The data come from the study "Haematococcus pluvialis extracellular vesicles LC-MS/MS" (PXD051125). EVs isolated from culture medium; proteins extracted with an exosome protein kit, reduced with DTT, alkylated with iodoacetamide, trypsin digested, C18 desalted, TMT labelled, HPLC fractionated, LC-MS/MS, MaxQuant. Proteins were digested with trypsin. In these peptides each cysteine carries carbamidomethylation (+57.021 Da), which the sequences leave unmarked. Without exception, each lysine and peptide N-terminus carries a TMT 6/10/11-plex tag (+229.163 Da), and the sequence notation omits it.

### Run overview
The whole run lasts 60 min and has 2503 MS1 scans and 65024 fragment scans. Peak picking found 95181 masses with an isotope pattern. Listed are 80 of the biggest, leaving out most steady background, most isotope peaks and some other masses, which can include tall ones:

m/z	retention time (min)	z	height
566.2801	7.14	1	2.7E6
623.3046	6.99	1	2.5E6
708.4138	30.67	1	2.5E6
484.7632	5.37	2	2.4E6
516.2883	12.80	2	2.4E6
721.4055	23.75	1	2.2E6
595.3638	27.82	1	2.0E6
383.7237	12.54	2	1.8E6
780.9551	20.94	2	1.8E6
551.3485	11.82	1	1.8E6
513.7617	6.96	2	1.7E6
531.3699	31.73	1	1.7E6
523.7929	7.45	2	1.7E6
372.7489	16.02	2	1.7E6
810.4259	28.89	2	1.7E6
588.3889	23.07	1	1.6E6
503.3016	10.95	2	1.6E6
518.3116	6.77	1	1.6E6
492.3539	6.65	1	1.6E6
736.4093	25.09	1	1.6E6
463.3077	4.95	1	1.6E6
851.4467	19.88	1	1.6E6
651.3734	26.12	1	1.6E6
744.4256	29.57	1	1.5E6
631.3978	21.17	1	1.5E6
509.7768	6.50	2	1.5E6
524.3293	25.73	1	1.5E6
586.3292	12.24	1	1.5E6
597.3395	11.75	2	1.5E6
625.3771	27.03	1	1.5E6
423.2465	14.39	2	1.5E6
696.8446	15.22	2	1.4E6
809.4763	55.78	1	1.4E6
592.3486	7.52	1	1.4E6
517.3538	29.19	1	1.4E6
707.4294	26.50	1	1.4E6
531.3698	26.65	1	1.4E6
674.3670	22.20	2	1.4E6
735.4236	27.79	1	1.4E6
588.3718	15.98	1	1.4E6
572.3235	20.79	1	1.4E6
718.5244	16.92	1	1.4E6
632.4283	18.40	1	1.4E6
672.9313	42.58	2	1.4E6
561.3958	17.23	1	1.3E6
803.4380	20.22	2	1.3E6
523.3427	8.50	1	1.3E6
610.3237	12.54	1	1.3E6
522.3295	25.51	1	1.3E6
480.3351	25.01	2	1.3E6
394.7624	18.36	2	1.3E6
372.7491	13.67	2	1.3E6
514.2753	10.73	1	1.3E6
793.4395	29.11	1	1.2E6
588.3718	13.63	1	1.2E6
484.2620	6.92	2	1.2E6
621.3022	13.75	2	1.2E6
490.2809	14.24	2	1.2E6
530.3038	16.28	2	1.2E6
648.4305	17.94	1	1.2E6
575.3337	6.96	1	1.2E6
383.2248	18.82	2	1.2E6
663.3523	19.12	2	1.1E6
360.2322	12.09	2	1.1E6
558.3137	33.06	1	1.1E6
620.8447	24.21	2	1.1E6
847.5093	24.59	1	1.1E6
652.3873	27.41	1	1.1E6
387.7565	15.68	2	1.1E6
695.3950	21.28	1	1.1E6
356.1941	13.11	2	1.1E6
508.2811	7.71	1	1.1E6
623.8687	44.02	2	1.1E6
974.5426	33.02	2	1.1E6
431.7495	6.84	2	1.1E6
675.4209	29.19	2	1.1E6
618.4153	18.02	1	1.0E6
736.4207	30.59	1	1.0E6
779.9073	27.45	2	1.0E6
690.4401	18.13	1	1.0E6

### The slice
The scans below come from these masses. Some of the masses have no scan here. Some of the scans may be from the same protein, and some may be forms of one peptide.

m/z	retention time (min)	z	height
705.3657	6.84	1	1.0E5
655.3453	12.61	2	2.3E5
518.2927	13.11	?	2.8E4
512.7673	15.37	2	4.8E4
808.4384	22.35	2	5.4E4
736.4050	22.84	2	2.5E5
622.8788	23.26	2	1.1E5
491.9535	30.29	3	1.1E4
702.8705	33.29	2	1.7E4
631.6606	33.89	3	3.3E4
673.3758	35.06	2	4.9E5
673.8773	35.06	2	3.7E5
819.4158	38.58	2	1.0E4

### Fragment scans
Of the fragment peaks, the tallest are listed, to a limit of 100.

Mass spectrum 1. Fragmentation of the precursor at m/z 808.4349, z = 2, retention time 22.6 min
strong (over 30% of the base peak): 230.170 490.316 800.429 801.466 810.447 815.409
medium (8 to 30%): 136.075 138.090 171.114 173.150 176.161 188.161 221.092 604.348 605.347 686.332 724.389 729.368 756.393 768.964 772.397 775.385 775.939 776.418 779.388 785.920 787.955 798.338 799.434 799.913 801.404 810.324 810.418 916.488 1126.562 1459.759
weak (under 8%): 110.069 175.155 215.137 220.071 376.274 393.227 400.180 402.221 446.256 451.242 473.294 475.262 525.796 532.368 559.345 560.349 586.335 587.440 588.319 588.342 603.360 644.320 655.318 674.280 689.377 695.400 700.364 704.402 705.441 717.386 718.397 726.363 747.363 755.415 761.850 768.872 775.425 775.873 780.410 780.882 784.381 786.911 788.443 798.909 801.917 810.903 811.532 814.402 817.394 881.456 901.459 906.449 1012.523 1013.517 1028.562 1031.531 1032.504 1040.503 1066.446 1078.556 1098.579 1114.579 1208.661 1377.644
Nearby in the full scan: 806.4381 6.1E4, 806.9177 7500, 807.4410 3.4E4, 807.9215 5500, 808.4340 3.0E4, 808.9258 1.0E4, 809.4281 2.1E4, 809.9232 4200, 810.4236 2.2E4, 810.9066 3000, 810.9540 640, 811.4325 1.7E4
Possible sequences:
#1 DQLNDPVN[+0.9840]NK: very strong
From: Plasma membrane ATPase (HaLaN_20182, A0A699ZWQ4, Haematococcus lacustris)
Explained peaks:
b5 815.409
cleaved tag 230.170
y5 801.466
y2 490.316
parent-H2O++ 799.434
y3 605.347
b8 1126.562
parent-NH3++ 799.913
y6 916.488
y4 704.402
y1 376.274
y7-NH3 1013.517
y7-H2O 1012.523
y2-NH3 473.294
y3-NH3 588.319
b3 586.335

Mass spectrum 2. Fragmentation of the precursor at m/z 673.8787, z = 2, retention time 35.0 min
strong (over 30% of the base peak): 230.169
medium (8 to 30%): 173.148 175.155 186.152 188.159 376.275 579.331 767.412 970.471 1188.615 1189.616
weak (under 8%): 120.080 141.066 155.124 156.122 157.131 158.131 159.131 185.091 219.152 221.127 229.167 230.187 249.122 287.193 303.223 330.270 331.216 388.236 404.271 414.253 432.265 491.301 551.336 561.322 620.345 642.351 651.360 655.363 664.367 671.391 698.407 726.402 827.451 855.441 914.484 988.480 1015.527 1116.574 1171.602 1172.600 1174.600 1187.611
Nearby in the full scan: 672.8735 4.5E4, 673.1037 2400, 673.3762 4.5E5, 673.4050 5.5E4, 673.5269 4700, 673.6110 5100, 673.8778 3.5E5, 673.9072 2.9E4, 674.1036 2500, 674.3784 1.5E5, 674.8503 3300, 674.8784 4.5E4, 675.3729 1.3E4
Possible sequences:
#1 TTFFEDK isolated at M+1: very strong
From: Plasma membrane ATPase (HaLaN_20182, A0A699ZWQ4, Haematococcus lacustris)
Explained peaks:
cleaved tag 230.169
y1 376.275
b6 970.471
y4 767.412
b3 579.331
y5 914.484
b2 432.265
y6 1015.527
parent-H2O++ 664.367
y3 620.345
b1 331.216
immonium F 120.080
b5 855.441
y2 491.301
b4 726.402
a3 551.336
a2 404.271
a1 303.223
a4 698.407
b3-H2O 561.322
a5 827.451
b2-H2O 414.253

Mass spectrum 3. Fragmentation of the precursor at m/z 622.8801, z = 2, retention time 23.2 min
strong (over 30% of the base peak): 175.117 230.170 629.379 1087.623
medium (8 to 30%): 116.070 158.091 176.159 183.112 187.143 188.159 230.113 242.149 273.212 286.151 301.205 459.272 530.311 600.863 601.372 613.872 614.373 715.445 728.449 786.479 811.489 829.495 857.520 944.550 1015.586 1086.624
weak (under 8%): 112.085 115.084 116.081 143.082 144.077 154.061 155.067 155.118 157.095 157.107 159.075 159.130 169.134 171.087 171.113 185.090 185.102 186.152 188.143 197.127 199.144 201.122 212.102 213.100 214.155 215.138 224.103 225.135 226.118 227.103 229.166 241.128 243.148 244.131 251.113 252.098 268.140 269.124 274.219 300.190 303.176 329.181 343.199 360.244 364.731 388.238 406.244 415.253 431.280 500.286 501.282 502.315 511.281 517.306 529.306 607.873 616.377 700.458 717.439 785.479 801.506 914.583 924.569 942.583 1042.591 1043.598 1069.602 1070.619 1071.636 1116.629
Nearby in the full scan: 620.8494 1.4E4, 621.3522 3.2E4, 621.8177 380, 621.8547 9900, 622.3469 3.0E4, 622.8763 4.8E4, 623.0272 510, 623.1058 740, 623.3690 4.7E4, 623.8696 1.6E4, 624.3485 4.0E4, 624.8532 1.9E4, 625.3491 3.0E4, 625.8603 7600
Possible sequences:
#1 ASAAVVTIQR: very strong
From: Plasma membrane ATPase (HaLaN_20182, A0A699ZWQ4, Haematococcus lacustris)
Explained peaks:
y1 175.117
cleaved tag 230.170
b5 629.379
b7 829.495
b6 728.449
y9 944.550
b4 530.311
y2-NH3 286.151
int. TI-CO 187.143
a1 273.212
y1-NH3 158.091
b7-H2O 811.489
int. SAA 230.113
y7 786.479
b1 301.205
b3 459.272
int. VT-H2O 183.112
int. IQ 242.149
parent-NH3++ 614.373
parent-H2O++ 613.872
y8 857.520
y6 715.445
int. SA 159.075
b8-H2O 924.569
y5 616.377
b8 942.583
int. AV 171.113
a3 431.280
b2 388.238
int. VT 201.122
y1-H2O 157.107
y4 517.306
int. TI 215.138
a4 502.315
int. TI-H2O 197.127
int. IQ-CO 214.155
a2 360.244
int. VV 199.144
y2 303.176
int. SAA-H2O 212.102
int. TIQ 343.199
immonium R-NH3 112.085
a8 914.583
int. SAAV 329.181
y4-NH3 500.286
int. VVT 300.190
a6 700.458
int. AA-CO 115.084
int. AA 143.082

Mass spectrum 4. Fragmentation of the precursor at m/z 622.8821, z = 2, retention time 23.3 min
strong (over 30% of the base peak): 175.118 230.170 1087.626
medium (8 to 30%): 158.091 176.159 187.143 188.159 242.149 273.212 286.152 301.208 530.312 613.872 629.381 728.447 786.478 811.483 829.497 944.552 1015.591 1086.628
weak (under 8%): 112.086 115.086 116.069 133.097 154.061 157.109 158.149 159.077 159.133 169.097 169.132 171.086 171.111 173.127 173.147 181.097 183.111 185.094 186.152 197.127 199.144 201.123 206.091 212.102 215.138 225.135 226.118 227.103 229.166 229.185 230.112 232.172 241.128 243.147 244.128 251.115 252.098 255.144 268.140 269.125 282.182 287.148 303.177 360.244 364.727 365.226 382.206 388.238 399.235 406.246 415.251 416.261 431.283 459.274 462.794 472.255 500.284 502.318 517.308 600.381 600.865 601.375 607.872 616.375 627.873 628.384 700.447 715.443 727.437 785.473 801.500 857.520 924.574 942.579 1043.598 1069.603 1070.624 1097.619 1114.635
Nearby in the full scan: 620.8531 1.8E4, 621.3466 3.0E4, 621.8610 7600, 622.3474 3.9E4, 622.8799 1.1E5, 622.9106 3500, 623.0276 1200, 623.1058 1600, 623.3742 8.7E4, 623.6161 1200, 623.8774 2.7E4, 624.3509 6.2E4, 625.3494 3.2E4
Same precursor as scan 3 and at about the same time. Shared peaks include scan 3's y1, y2, y4, y5, y6, y7, y8 and y9.
Possible sequences:
#1 ASAAVVTIQR: very strong
From: Plasma membrane ATPase (HaLaN_20182, A0A699ZWQ4, Haematococcus lacustris)
Explained peaks:
y1 175.118
cleaved tag 230.170
b5 629.381
b4 530.312
b7 829.497
b6 728.447
a1 273.212
y1-NH3 158.091
y9 944.552
int. TI-CO 187.143
y2-NH3 286.152
int. IQ 242.149
b7-H2O 811.483
b1 301.208
y7 786.478
parent-H2O++ 613.872
int. SAA 230.112
int. SA 159.077
y8 857.520
b3 459.274
int. VT-H2O 183.111
int. TI 215.138
y6 715.443
y5 616.375
int. VT 201.123
b8 942.579
b9 1070.624
immonium R-NH3 112.086
b2 388.238
b8-H2O 924.574
y2 303.177
int. AV 171.111
int. TI-H2O 197.127
int. SAA-H2O 212.102
y3-NH3 399.235
a4 502.318
y4 517.308
y1-H2O 157.109
int. VV 199.144
int. VT-CO 173.127
y3 416.261
a3 431.283
a2 360.244
y4-NH3 500.284
a7 801.500

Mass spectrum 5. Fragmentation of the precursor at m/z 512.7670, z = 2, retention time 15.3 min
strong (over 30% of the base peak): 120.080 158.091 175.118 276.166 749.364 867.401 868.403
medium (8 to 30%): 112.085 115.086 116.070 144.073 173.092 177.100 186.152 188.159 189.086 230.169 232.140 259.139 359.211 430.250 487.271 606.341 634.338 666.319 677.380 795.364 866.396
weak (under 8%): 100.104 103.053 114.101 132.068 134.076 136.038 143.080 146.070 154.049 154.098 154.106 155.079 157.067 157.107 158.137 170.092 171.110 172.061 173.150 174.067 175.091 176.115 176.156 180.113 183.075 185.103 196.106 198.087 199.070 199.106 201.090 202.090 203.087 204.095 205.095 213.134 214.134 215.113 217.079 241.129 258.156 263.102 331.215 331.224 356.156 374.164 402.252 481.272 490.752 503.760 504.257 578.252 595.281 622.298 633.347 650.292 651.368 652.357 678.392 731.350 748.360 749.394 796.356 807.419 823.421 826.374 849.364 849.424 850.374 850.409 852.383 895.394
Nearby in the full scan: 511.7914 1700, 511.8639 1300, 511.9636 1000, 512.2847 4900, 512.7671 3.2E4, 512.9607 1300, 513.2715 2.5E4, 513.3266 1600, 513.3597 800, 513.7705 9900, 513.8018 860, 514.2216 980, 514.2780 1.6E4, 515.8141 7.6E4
Possible sequences:
#1 EAGFDTR: very strong
From: TPT-domain-containing protein (HaLaN_18794, A0A699ZK91, Haematococcus lacustris)
Explained peaks:
b5 749.364
y1 175.118
y2 276.166
immonium F 120.080
y1-NH3 158.091
cleaved tag 230.169
b3 487.271
y6 666.319
int. GF-CO 177.100
b4 634.338
b1 359.211
a4 606.341
int. DT-CO 189.086
y2-NH3 259.139
b2 430.250
y1-H2O 157.107
int. GF 205.095
b6 850.409
y5 595.281
y3-NH3 374.164
int. DT-H2O 199.070
b5-H2O 731.350
a1 331.215
a2 402.252
int. DT 217.079
parent-NH3++ 504.257
int. FD 263.102
y2-H2O 258.156
parent-H2O++ 503.760
y5-NH3 578.252

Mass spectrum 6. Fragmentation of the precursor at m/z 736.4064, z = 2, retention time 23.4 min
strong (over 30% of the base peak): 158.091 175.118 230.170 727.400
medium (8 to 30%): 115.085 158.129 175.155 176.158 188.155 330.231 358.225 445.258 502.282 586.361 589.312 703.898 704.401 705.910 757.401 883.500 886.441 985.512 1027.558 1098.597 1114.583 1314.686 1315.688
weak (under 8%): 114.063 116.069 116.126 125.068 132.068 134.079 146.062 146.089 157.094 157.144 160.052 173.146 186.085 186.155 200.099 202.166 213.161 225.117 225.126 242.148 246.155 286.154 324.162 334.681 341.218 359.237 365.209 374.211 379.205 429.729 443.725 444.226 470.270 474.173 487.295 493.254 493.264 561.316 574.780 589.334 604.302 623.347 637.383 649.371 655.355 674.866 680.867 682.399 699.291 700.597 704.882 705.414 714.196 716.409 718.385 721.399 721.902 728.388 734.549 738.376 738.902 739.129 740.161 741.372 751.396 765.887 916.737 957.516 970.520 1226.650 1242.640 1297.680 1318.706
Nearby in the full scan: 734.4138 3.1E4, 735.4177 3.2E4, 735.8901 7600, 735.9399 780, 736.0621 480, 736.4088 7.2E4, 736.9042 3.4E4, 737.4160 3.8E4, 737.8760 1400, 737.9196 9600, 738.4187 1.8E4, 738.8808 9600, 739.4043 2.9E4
Possible sequences:
#1 QSGSPAEVLQAR: very strong
From: Uncharacterized protein (HaLaN_00553, A0A699YDV2, Haematococcus lacustris)
Explained peaks:
y1 175.118
cleaved tag 230.170
y1-NH3 158.091
parent-H2O++ 727.400
b4 589.312
b7 886.441
b6 757.401
b8 985.512
y11 1114.583
y8 883.500
b3 502.282
b9 1098.597
b1 358.225
b2 445.258
y5 586.361
y10 1027.558
a1 330.231
y9 970.520
a4 561.316
y3 374.211
b10 1226.650
b11 1297.680
a8 957.516
y2 246.155
y4-NH3 470.270
y4 487.295
int. LQ 242.148
int. VLQ 341.218

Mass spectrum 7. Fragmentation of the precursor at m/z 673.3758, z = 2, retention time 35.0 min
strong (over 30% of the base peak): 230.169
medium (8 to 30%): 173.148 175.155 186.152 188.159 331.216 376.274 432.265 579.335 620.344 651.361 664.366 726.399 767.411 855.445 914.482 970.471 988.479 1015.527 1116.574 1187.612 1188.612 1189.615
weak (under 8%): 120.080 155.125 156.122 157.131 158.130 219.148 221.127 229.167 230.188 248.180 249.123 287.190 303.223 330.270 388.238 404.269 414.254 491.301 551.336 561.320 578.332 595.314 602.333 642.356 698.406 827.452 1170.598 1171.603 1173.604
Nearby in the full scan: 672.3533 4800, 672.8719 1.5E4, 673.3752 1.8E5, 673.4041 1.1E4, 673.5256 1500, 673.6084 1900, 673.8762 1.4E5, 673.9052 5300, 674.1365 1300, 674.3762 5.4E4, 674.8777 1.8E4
Possible sequences:
#1 TTFFEDK: strong
From: Plasma membrane ATPase (HaLaN_20182, A0A699ZWQ4, Haematococcus lacustris)
Explained peaks:
cleaved tag 230.169
y1 376.274
b6 970.471
y4 767.411
parent-H2O++ 664.366
b3 579.335
y5 914.482
y6 1015.527
b4 726.399
b2 432.265
b1 331.216
y3 620.344
b5 855.445
y2 491.301
immonium F 120.080
a1 303.223
a3 551.336
a2 404.269
a4 698.406
a5 827.452
b3-H2O 561.320
b2-H2O 414.254
y3-H2O 602.333

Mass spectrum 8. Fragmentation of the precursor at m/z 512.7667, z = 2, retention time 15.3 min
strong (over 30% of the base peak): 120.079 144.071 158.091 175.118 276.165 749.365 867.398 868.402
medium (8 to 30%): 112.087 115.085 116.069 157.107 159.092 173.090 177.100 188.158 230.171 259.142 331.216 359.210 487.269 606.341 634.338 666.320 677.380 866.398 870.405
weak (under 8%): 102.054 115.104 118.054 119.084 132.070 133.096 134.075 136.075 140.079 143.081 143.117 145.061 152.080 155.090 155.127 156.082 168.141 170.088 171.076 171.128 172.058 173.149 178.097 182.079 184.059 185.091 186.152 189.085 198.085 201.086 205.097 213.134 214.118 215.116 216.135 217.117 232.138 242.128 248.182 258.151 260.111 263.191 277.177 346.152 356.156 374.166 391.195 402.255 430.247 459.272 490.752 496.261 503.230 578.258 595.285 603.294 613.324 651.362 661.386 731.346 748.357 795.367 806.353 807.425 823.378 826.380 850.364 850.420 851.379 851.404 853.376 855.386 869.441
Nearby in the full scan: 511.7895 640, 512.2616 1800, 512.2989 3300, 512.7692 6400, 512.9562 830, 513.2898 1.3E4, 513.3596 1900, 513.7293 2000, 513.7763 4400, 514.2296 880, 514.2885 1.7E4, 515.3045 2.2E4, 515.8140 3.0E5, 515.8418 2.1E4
Same precursor as scan 5 and at about the same time. The peaks in common include scan 5's b3, b4, b5, b6, y1, y2, y5 and y6.
Possible sequences:
#1 EAGFDTR: very strong
From: TPT-domain-containing protein (HaLaN_18794, A0A699ZK91, Haematococcus lacustris)
Explained peaks:
b5 749.365
y1 175.118
y2 276.165
y1-NH3 158.091
immonium F 120.079
b3 487.269
immonium R-NH3 112.087
a4 606.341
cleaved tag 230.171
y6 666.320
b4 634.338
b1 359.210
y1-H2O 157.107
a1 331.216
y2-NH3 259.142
int. GF-CO 177.100
b2 430.247
y3-NH3 374.166
y5 595.285
y5-NH3 578.258
b6 850.420
int. GF 205.097
a2 402.255
y3 391.195
immonium E 102.054
a3 459.272
b5-H2O 731.346

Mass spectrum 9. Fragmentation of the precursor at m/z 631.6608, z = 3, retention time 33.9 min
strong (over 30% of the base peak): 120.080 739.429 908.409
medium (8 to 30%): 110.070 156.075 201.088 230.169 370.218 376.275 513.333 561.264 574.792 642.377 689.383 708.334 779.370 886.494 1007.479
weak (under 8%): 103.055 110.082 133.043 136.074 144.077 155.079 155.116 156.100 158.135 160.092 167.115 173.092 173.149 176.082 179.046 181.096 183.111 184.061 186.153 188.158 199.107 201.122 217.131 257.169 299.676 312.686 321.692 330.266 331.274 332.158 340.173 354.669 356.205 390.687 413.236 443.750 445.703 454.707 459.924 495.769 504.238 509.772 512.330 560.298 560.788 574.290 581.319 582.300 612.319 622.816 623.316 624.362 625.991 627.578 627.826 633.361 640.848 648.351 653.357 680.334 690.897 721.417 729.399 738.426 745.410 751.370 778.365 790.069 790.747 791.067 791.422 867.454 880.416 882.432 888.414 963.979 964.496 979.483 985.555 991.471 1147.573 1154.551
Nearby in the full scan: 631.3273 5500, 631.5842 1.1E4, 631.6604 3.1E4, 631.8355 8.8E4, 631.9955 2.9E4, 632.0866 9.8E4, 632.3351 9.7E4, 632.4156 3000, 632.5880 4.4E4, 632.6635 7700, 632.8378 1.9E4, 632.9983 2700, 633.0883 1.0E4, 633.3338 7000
Possible sequences:
#1 CNGFAEVFPEHK: very strong
From: Plasma membrane ATPase (HaLaN_20182, A0A699ZWQ4, Haematococcus lacustris)
Explained peaks:
immonium F 120.080
y4 739.429
b6 908.409
b5 779.370
b4 708.334
y2 513.333
immonium H 110.070
cleaved tag 230.169
b7 1007.479
y3 642.377
y1 376.275
y5 886.494
b3 561.264
int. AE 201.088
y4++ 370.218
y5++ 443.750
b8 1154.551
a7 979.483
a4 680.334
a6 880.416
y2++ 257.169
y3-H2O 624.362
y3-H2O++ 312.686
int. AE-CO 173.092
b2 504.238
y4-H2O 721.417
immonium C(cam) 133.043
y3++ 321.692
parent-NH3+++ 625.991
y6 985.555
a5 751.370

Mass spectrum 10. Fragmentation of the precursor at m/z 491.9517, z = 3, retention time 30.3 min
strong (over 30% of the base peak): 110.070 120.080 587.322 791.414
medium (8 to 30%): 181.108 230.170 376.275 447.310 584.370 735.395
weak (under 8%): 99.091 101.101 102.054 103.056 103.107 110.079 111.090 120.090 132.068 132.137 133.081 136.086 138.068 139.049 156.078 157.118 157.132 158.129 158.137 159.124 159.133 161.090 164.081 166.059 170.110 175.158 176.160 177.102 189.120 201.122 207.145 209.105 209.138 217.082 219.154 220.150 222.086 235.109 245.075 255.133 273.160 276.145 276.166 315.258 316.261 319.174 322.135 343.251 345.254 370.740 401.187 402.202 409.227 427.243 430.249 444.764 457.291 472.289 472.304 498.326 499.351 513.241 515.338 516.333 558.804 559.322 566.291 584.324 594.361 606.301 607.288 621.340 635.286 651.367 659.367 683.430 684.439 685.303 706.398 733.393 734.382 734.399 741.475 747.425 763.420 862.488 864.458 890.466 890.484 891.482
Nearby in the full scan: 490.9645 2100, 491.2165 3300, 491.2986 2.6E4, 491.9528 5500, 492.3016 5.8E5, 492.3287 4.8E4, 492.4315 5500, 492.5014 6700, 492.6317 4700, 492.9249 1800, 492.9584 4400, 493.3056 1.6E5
Possible sequences:
#1 IEDFGVHAK: very strong
From: COP9 signalosome complex subunit 5 (HaLaN_24442, A0A6A0A4T6, Haematococcus lacustris)
Explained peaks:
immonium H 110.070
immonium F 120.080
b3 587.322
b5 791.414
y2 447.310
y3 584.370
y1 376.275
cleaved tag 230.170
a6 862.488
a5 763.420
a4 706.398
b1 343.251
b6 890.484
b4 734.399
int. ED-CO 217.082
b2 472.304
int. ED 245.075
y5++ 370.740
immonium E 102.054
a1 315.258
y4 683.430
a3 559.322

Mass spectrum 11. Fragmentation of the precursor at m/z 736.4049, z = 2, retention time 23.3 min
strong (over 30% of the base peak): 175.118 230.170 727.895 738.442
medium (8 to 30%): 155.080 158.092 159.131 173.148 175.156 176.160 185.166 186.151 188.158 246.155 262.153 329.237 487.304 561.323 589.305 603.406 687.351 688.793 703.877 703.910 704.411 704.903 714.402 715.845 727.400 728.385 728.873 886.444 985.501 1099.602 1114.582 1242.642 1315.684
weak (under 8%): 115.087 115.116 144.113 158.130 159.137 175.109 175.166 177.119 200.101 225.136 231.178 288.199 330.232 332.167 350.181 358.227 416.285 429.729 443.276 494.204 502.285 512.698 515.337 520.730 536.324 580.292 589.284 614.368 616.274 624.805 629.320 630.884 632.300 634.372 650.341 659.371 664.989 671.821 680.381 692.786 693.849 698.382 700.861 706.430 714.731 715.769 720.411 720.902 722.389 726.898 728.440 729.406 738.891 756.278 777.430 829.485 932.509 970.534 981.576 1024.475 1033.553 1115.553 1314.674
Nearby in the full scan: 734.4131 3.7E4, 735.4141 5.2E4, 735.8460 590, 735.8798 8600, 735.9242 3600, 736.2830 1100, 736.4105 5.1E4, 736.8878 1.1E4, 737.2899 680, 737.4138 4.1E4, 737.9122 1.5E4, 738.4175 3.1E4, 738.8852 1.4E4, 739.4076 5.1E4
Same precursor as scan 6 and at about the same time. The peaks in common include scan 6's b4, b7, b8, y1, y2, y4, y9 and y11.
Possible sequences:
#1 QSGSPAEVLQAR: very strong
From: Uncharacterized protein (HaLaN_00553, A0A699YDV2, Haematococcus lacustris)
Explained peaks:
y1 175.118
cleaved tag 230.170
parent-NH3++ 727.895
y1-NH3 158.092
parent-H2O++ 727.400
y11 1114.582
y4 487.304
b8 985.501
y2 246.155
b4 589.305
b7 886.444
b1 358.227
a1 330.232
y9 970.534
b3 502.285
y6-NH3 698.382

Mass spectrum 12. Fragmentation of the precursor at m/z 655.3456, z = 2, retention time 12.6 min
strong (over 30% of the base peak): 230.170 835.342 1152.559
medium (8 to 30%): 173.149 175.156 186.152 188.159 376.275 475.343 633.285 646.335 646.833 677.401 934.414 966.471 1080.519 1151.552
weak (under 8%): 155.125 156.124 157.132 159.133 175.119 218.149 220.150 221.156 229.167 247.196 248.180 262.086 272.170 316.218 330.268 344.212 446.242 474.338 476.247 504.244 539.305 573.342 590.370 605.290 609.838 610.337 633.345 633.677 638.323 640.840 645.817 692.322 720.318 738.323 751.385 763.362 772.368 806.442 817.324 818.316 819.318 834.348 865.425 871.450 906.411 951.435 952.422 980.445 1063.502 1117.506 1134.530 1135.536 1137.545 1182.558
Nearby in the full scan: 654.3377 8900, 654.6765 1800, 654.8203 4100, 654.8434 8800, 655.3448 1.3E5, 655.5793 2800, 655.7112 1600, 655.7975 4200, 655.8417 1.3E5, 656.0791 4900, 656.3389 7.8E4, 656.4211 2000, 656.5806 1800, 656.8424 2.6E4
Possible sequences:
#1 NCESDVK: very strong
From: Golgi apparatus protein 1 (HaLaN_20773, A0A699ZWZ7, Haematococcus lacustris)
Explained peaks:
cleaved tag 230.170
b5 835.342
y2 475.343
parent-NH3++ 646.833
parent-H2O++ 646.335
b3 633.285
b6 934.414
y6 966.471
y4 677.401
y1 376.275
y5 806.442
b1 344.212
b2 504.244
b4 720.318
y3 590.370
a2 476.247
a3 605.290
a1 316.218
a4 692.322
y3-NH3 573.342
a6 906.411
b5-NH3 13C 819.318
b5-NH3 818.316

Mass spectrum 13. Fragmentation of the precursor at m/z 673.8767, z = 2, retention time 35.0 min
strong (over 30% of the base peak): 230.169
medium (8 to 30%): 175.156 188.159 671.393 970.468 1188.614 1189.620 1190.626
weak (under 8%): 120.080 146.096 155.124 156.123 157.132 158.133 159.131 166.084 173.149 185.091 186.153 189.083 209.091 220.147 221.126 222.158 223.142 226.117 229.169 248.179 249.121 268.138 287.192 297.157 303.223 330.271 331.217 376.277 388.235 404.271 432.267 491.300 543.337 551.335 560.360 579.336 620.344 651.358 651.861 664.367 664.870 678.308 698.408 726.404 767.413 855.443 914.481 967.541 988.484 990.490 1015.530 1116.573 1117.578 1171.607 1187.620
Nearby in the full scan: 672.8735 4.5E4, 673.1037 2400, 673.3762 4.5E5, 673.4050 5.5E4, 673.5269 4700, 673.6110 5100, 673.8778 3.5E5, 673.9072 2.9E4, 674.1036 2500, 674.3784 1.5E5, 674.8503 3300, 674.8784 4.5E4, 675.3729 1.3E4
Possible sequences:
#1 TTFFEDK isolated at M+1: very strong
From: Plasma membrane ATPase (HaLaN_20182, A0A699ZWQ4, Haematococcus lacustris)
Explained peaks:
cleaved tag 230.169
b6 970.468
y4 767.413
b1 331.217
a1 303.223
y5 914.481
parent-NH3++ 664.870
y3 620.344
y1 376.277
y6 1015.530
b5 855.443
b3 579.336
parent-H2O++ 664.367
y2 491.300
immonium F 120.080
b4 726.404
b2 432.267
a4 698.408
a3 551.335
a2 404.271

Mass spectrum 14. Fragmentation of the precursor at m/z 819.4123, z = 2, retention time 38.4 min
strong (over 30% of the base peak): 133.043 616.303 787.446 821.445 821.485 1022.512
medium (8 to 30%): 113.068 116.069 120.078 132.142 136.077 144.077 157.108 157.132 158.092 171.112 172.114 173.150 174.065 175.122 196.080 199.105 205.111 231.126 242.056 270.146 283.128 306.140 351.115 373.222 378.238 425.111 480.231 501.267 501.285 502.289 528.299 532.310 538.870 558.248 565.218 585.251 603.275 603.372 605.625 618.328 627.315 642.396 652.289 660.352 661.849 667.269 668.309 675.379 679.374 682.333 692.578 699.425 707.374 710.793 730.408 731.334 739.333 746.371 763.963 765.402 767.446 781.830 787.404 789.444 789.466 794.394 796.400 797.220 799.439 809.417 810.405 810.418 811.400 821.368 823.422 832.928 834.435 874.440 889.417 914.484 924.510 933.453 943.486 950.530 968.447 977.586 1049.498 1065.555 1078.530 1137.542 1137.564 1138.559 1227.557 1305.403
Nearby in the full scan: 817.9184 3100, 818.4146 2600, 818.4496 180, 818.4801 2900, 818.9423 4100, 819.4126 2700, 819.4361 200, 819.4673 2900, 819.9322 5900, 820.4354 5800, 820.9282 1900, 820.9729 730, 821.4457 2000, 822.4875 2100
Possible sequences:
#1 CGLFSLN[+0.9840]DQPTR: very strong
From: Plasma membrane ATPase (HaLaN_20182, A0A699ZWQ4, Haematococcus lacustris)
Explained peaks:
y5 616.303
b7 1022.512
immonium C(cam) 133.043
y3 373.222
y6 731.334
y1-NH3 158.092
immonium F 120.078
y1-H2O 157.108
parent-H2O++ 810.405
b4 707.374
b5 794.394
y1 175.122
y9 1078.530
b8 1137.542
a3 532.310
y4 501.285

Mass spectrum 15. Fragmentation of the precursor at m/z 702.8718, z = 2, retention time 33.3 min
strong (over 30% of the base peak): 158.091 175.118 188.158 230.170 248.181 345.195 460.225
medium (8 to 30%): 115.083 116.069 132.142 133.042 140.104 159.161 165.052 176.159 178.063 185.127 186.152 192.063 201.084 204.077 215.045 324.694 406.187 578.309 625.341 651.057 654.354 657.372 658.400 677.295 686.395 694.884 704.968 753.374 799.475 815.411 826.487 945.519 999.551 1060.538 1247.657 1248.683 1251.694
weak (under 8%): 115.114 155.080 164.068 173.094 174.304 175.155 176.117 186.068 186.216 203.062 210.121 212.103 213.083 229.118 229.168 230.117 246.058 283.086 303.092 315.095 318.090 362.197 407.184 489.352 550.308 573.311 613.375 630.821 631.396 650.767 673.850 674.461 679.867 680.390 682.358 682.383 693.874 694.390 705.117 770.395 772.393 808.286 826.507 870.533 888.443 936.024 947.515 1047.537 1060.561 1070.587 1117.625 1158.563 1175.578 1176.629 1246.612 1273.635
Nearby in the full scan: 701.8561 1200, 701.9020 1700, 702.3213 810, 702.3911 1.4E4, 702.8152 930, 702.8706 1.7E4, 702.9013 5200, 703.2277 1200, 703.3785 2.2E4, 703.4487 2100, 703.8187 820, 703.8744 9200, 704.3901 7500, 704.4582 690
Possible sequences:
#1 N[+0.9840]DIILAEACR: very strong
From: Golgi apparatus protein 1 (HaLaN_20773, A0A699ZWZ7, Haematococcus lacustris)
Explained peaks:
y1 175.118
cleaved tag 230.170
b1 345.195
y1-NH3 158.091
b2 460.225
y9 1060.538
immonium C(cam) 133.042
b5 799.475
b7 999.551
y3 406.187
y8 945.519
b4 686.395
a4 658.400
y7-NH3 815.411
parent-H2O++ 693.874
b3 573.311
b8 1070.587

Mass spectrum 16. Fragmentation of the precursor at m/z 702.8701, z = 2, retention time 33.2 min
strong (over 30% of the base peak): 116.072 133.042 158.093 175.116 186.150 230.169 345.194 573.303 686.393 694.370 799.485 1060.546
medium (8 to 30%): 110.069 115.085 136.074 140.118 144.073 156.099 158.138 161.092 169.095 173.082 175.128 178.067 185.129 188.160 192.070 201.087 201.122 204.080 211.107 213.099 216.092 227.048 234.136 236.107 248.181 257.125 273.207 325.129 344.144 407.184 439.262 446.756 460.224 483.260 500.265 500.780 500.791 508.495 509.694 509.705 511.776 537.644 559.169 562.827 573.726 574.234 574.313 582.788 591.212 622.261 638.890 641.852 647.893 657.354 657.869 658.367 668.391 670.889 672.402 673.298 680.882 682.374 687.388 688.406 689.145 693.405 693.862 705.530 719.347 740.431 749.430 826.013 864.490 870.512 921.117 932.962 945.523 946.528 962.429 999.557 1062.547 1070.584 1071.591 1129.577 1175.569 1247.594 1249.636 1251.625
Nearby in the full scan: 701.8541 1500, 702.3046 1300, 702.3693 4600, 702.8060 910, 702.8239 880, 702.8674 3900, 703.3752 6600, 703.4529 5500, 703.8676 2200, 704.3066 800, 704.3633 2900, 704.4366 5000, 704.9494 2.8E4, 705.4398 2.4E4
Same precursor as scan 15 and at about the same time. Shared peaks include scan 15's b3, b4, b5, b7, b8, y1, y8 and y9.
Possible sequences:
#1 N[+0.9840]DIILAEACR: very strong
From: Golgi apparatus protein 1 (HaLaN_20773, A0A699ZWZ7, Haematococcus lacustris)
Explained peaks:
y1 175.116
y9 1060.546
parent-NH3++ 694.370
immonium C(cam) 133.042
y1-NH3 158.093
b1 345.194
b3 573.303
cleaved tag 230.169
b4 686.393
b5 799.485
y6 719.347
b6 870.512
b7 999.557
b8 13C 1071.591
b8 1070.584
b2 460.224
y8 945.523
b4-H2O 668.391
parent-H2O++ 693.862

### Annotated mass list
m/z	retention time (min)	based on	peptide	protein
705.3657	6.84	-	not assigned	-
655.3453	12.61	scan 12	NCESDVK	Golgi apparatus protein 1 (A0A699ZWZ7)
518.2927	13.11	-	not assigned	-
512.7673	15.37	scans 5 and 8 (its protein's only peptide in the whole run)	EAGFDTR	TPT-domain-containing protein (A0A699ZK91) (rests on one peptide)
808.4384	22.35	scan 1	DQLNDPVN[+0.9840]NK	Plasma membrane ATPase (A0A699ZWQ4)
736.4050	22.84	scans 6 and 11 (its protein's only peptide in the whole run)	QSGSPAEVLQAR	Uncharacterized protein (A0A699YDV2) (rests on one peptide)
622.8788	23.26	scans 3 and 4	ASAAVVTIQR	Plasma membrane ATPase (A0A699ZWQ4)
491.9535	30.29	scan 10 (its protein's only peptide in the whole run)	IEDFGVHAK	COP9 signalosome complex subunit 5 (A0A6A0A4T6) (rests on one peptide)
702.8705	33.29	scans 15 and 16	N[+0.9840]DIILAEACR	Golgi apparatus protein 1 (A0A699ZWZ7)
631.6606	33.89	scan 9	CNGFAEVFPEHK	Plasma membrane ATPase (A0A699ZWQ4)
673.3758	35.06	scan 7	TTFFEDK	Plasma membrane ATPase (A0A699ZWQ4)
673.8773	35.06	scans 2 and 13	TTFFEDK isolated at M+1	Plasma membrane ATPase (A0A699ZWQ4)
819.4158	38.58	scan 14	CGLFSLN[+0.9840]DQPTR	Plasma membrane ATPase (A0A699ZWQ4)

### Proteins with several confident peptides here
- Scans 1, 2, 3, 4, 7, 9, 13 and 14: 5 peptides of Plasma membrane ATPase (HaLaN_20182, A0A699ZWQ4, Haematococcus lacustris). These scans cover residues 372-381, 523-534, 699-717 and 994-1003 of its 1041 residues.
- Scans 12, 15 and 16: 2 peptides of Golgi apparatus protein 1 (HaLaN_20773, A0A699ZWZ7, Haematococcus lacustris). These scans cover residues 401-407 and 459-468 of its 509 residues.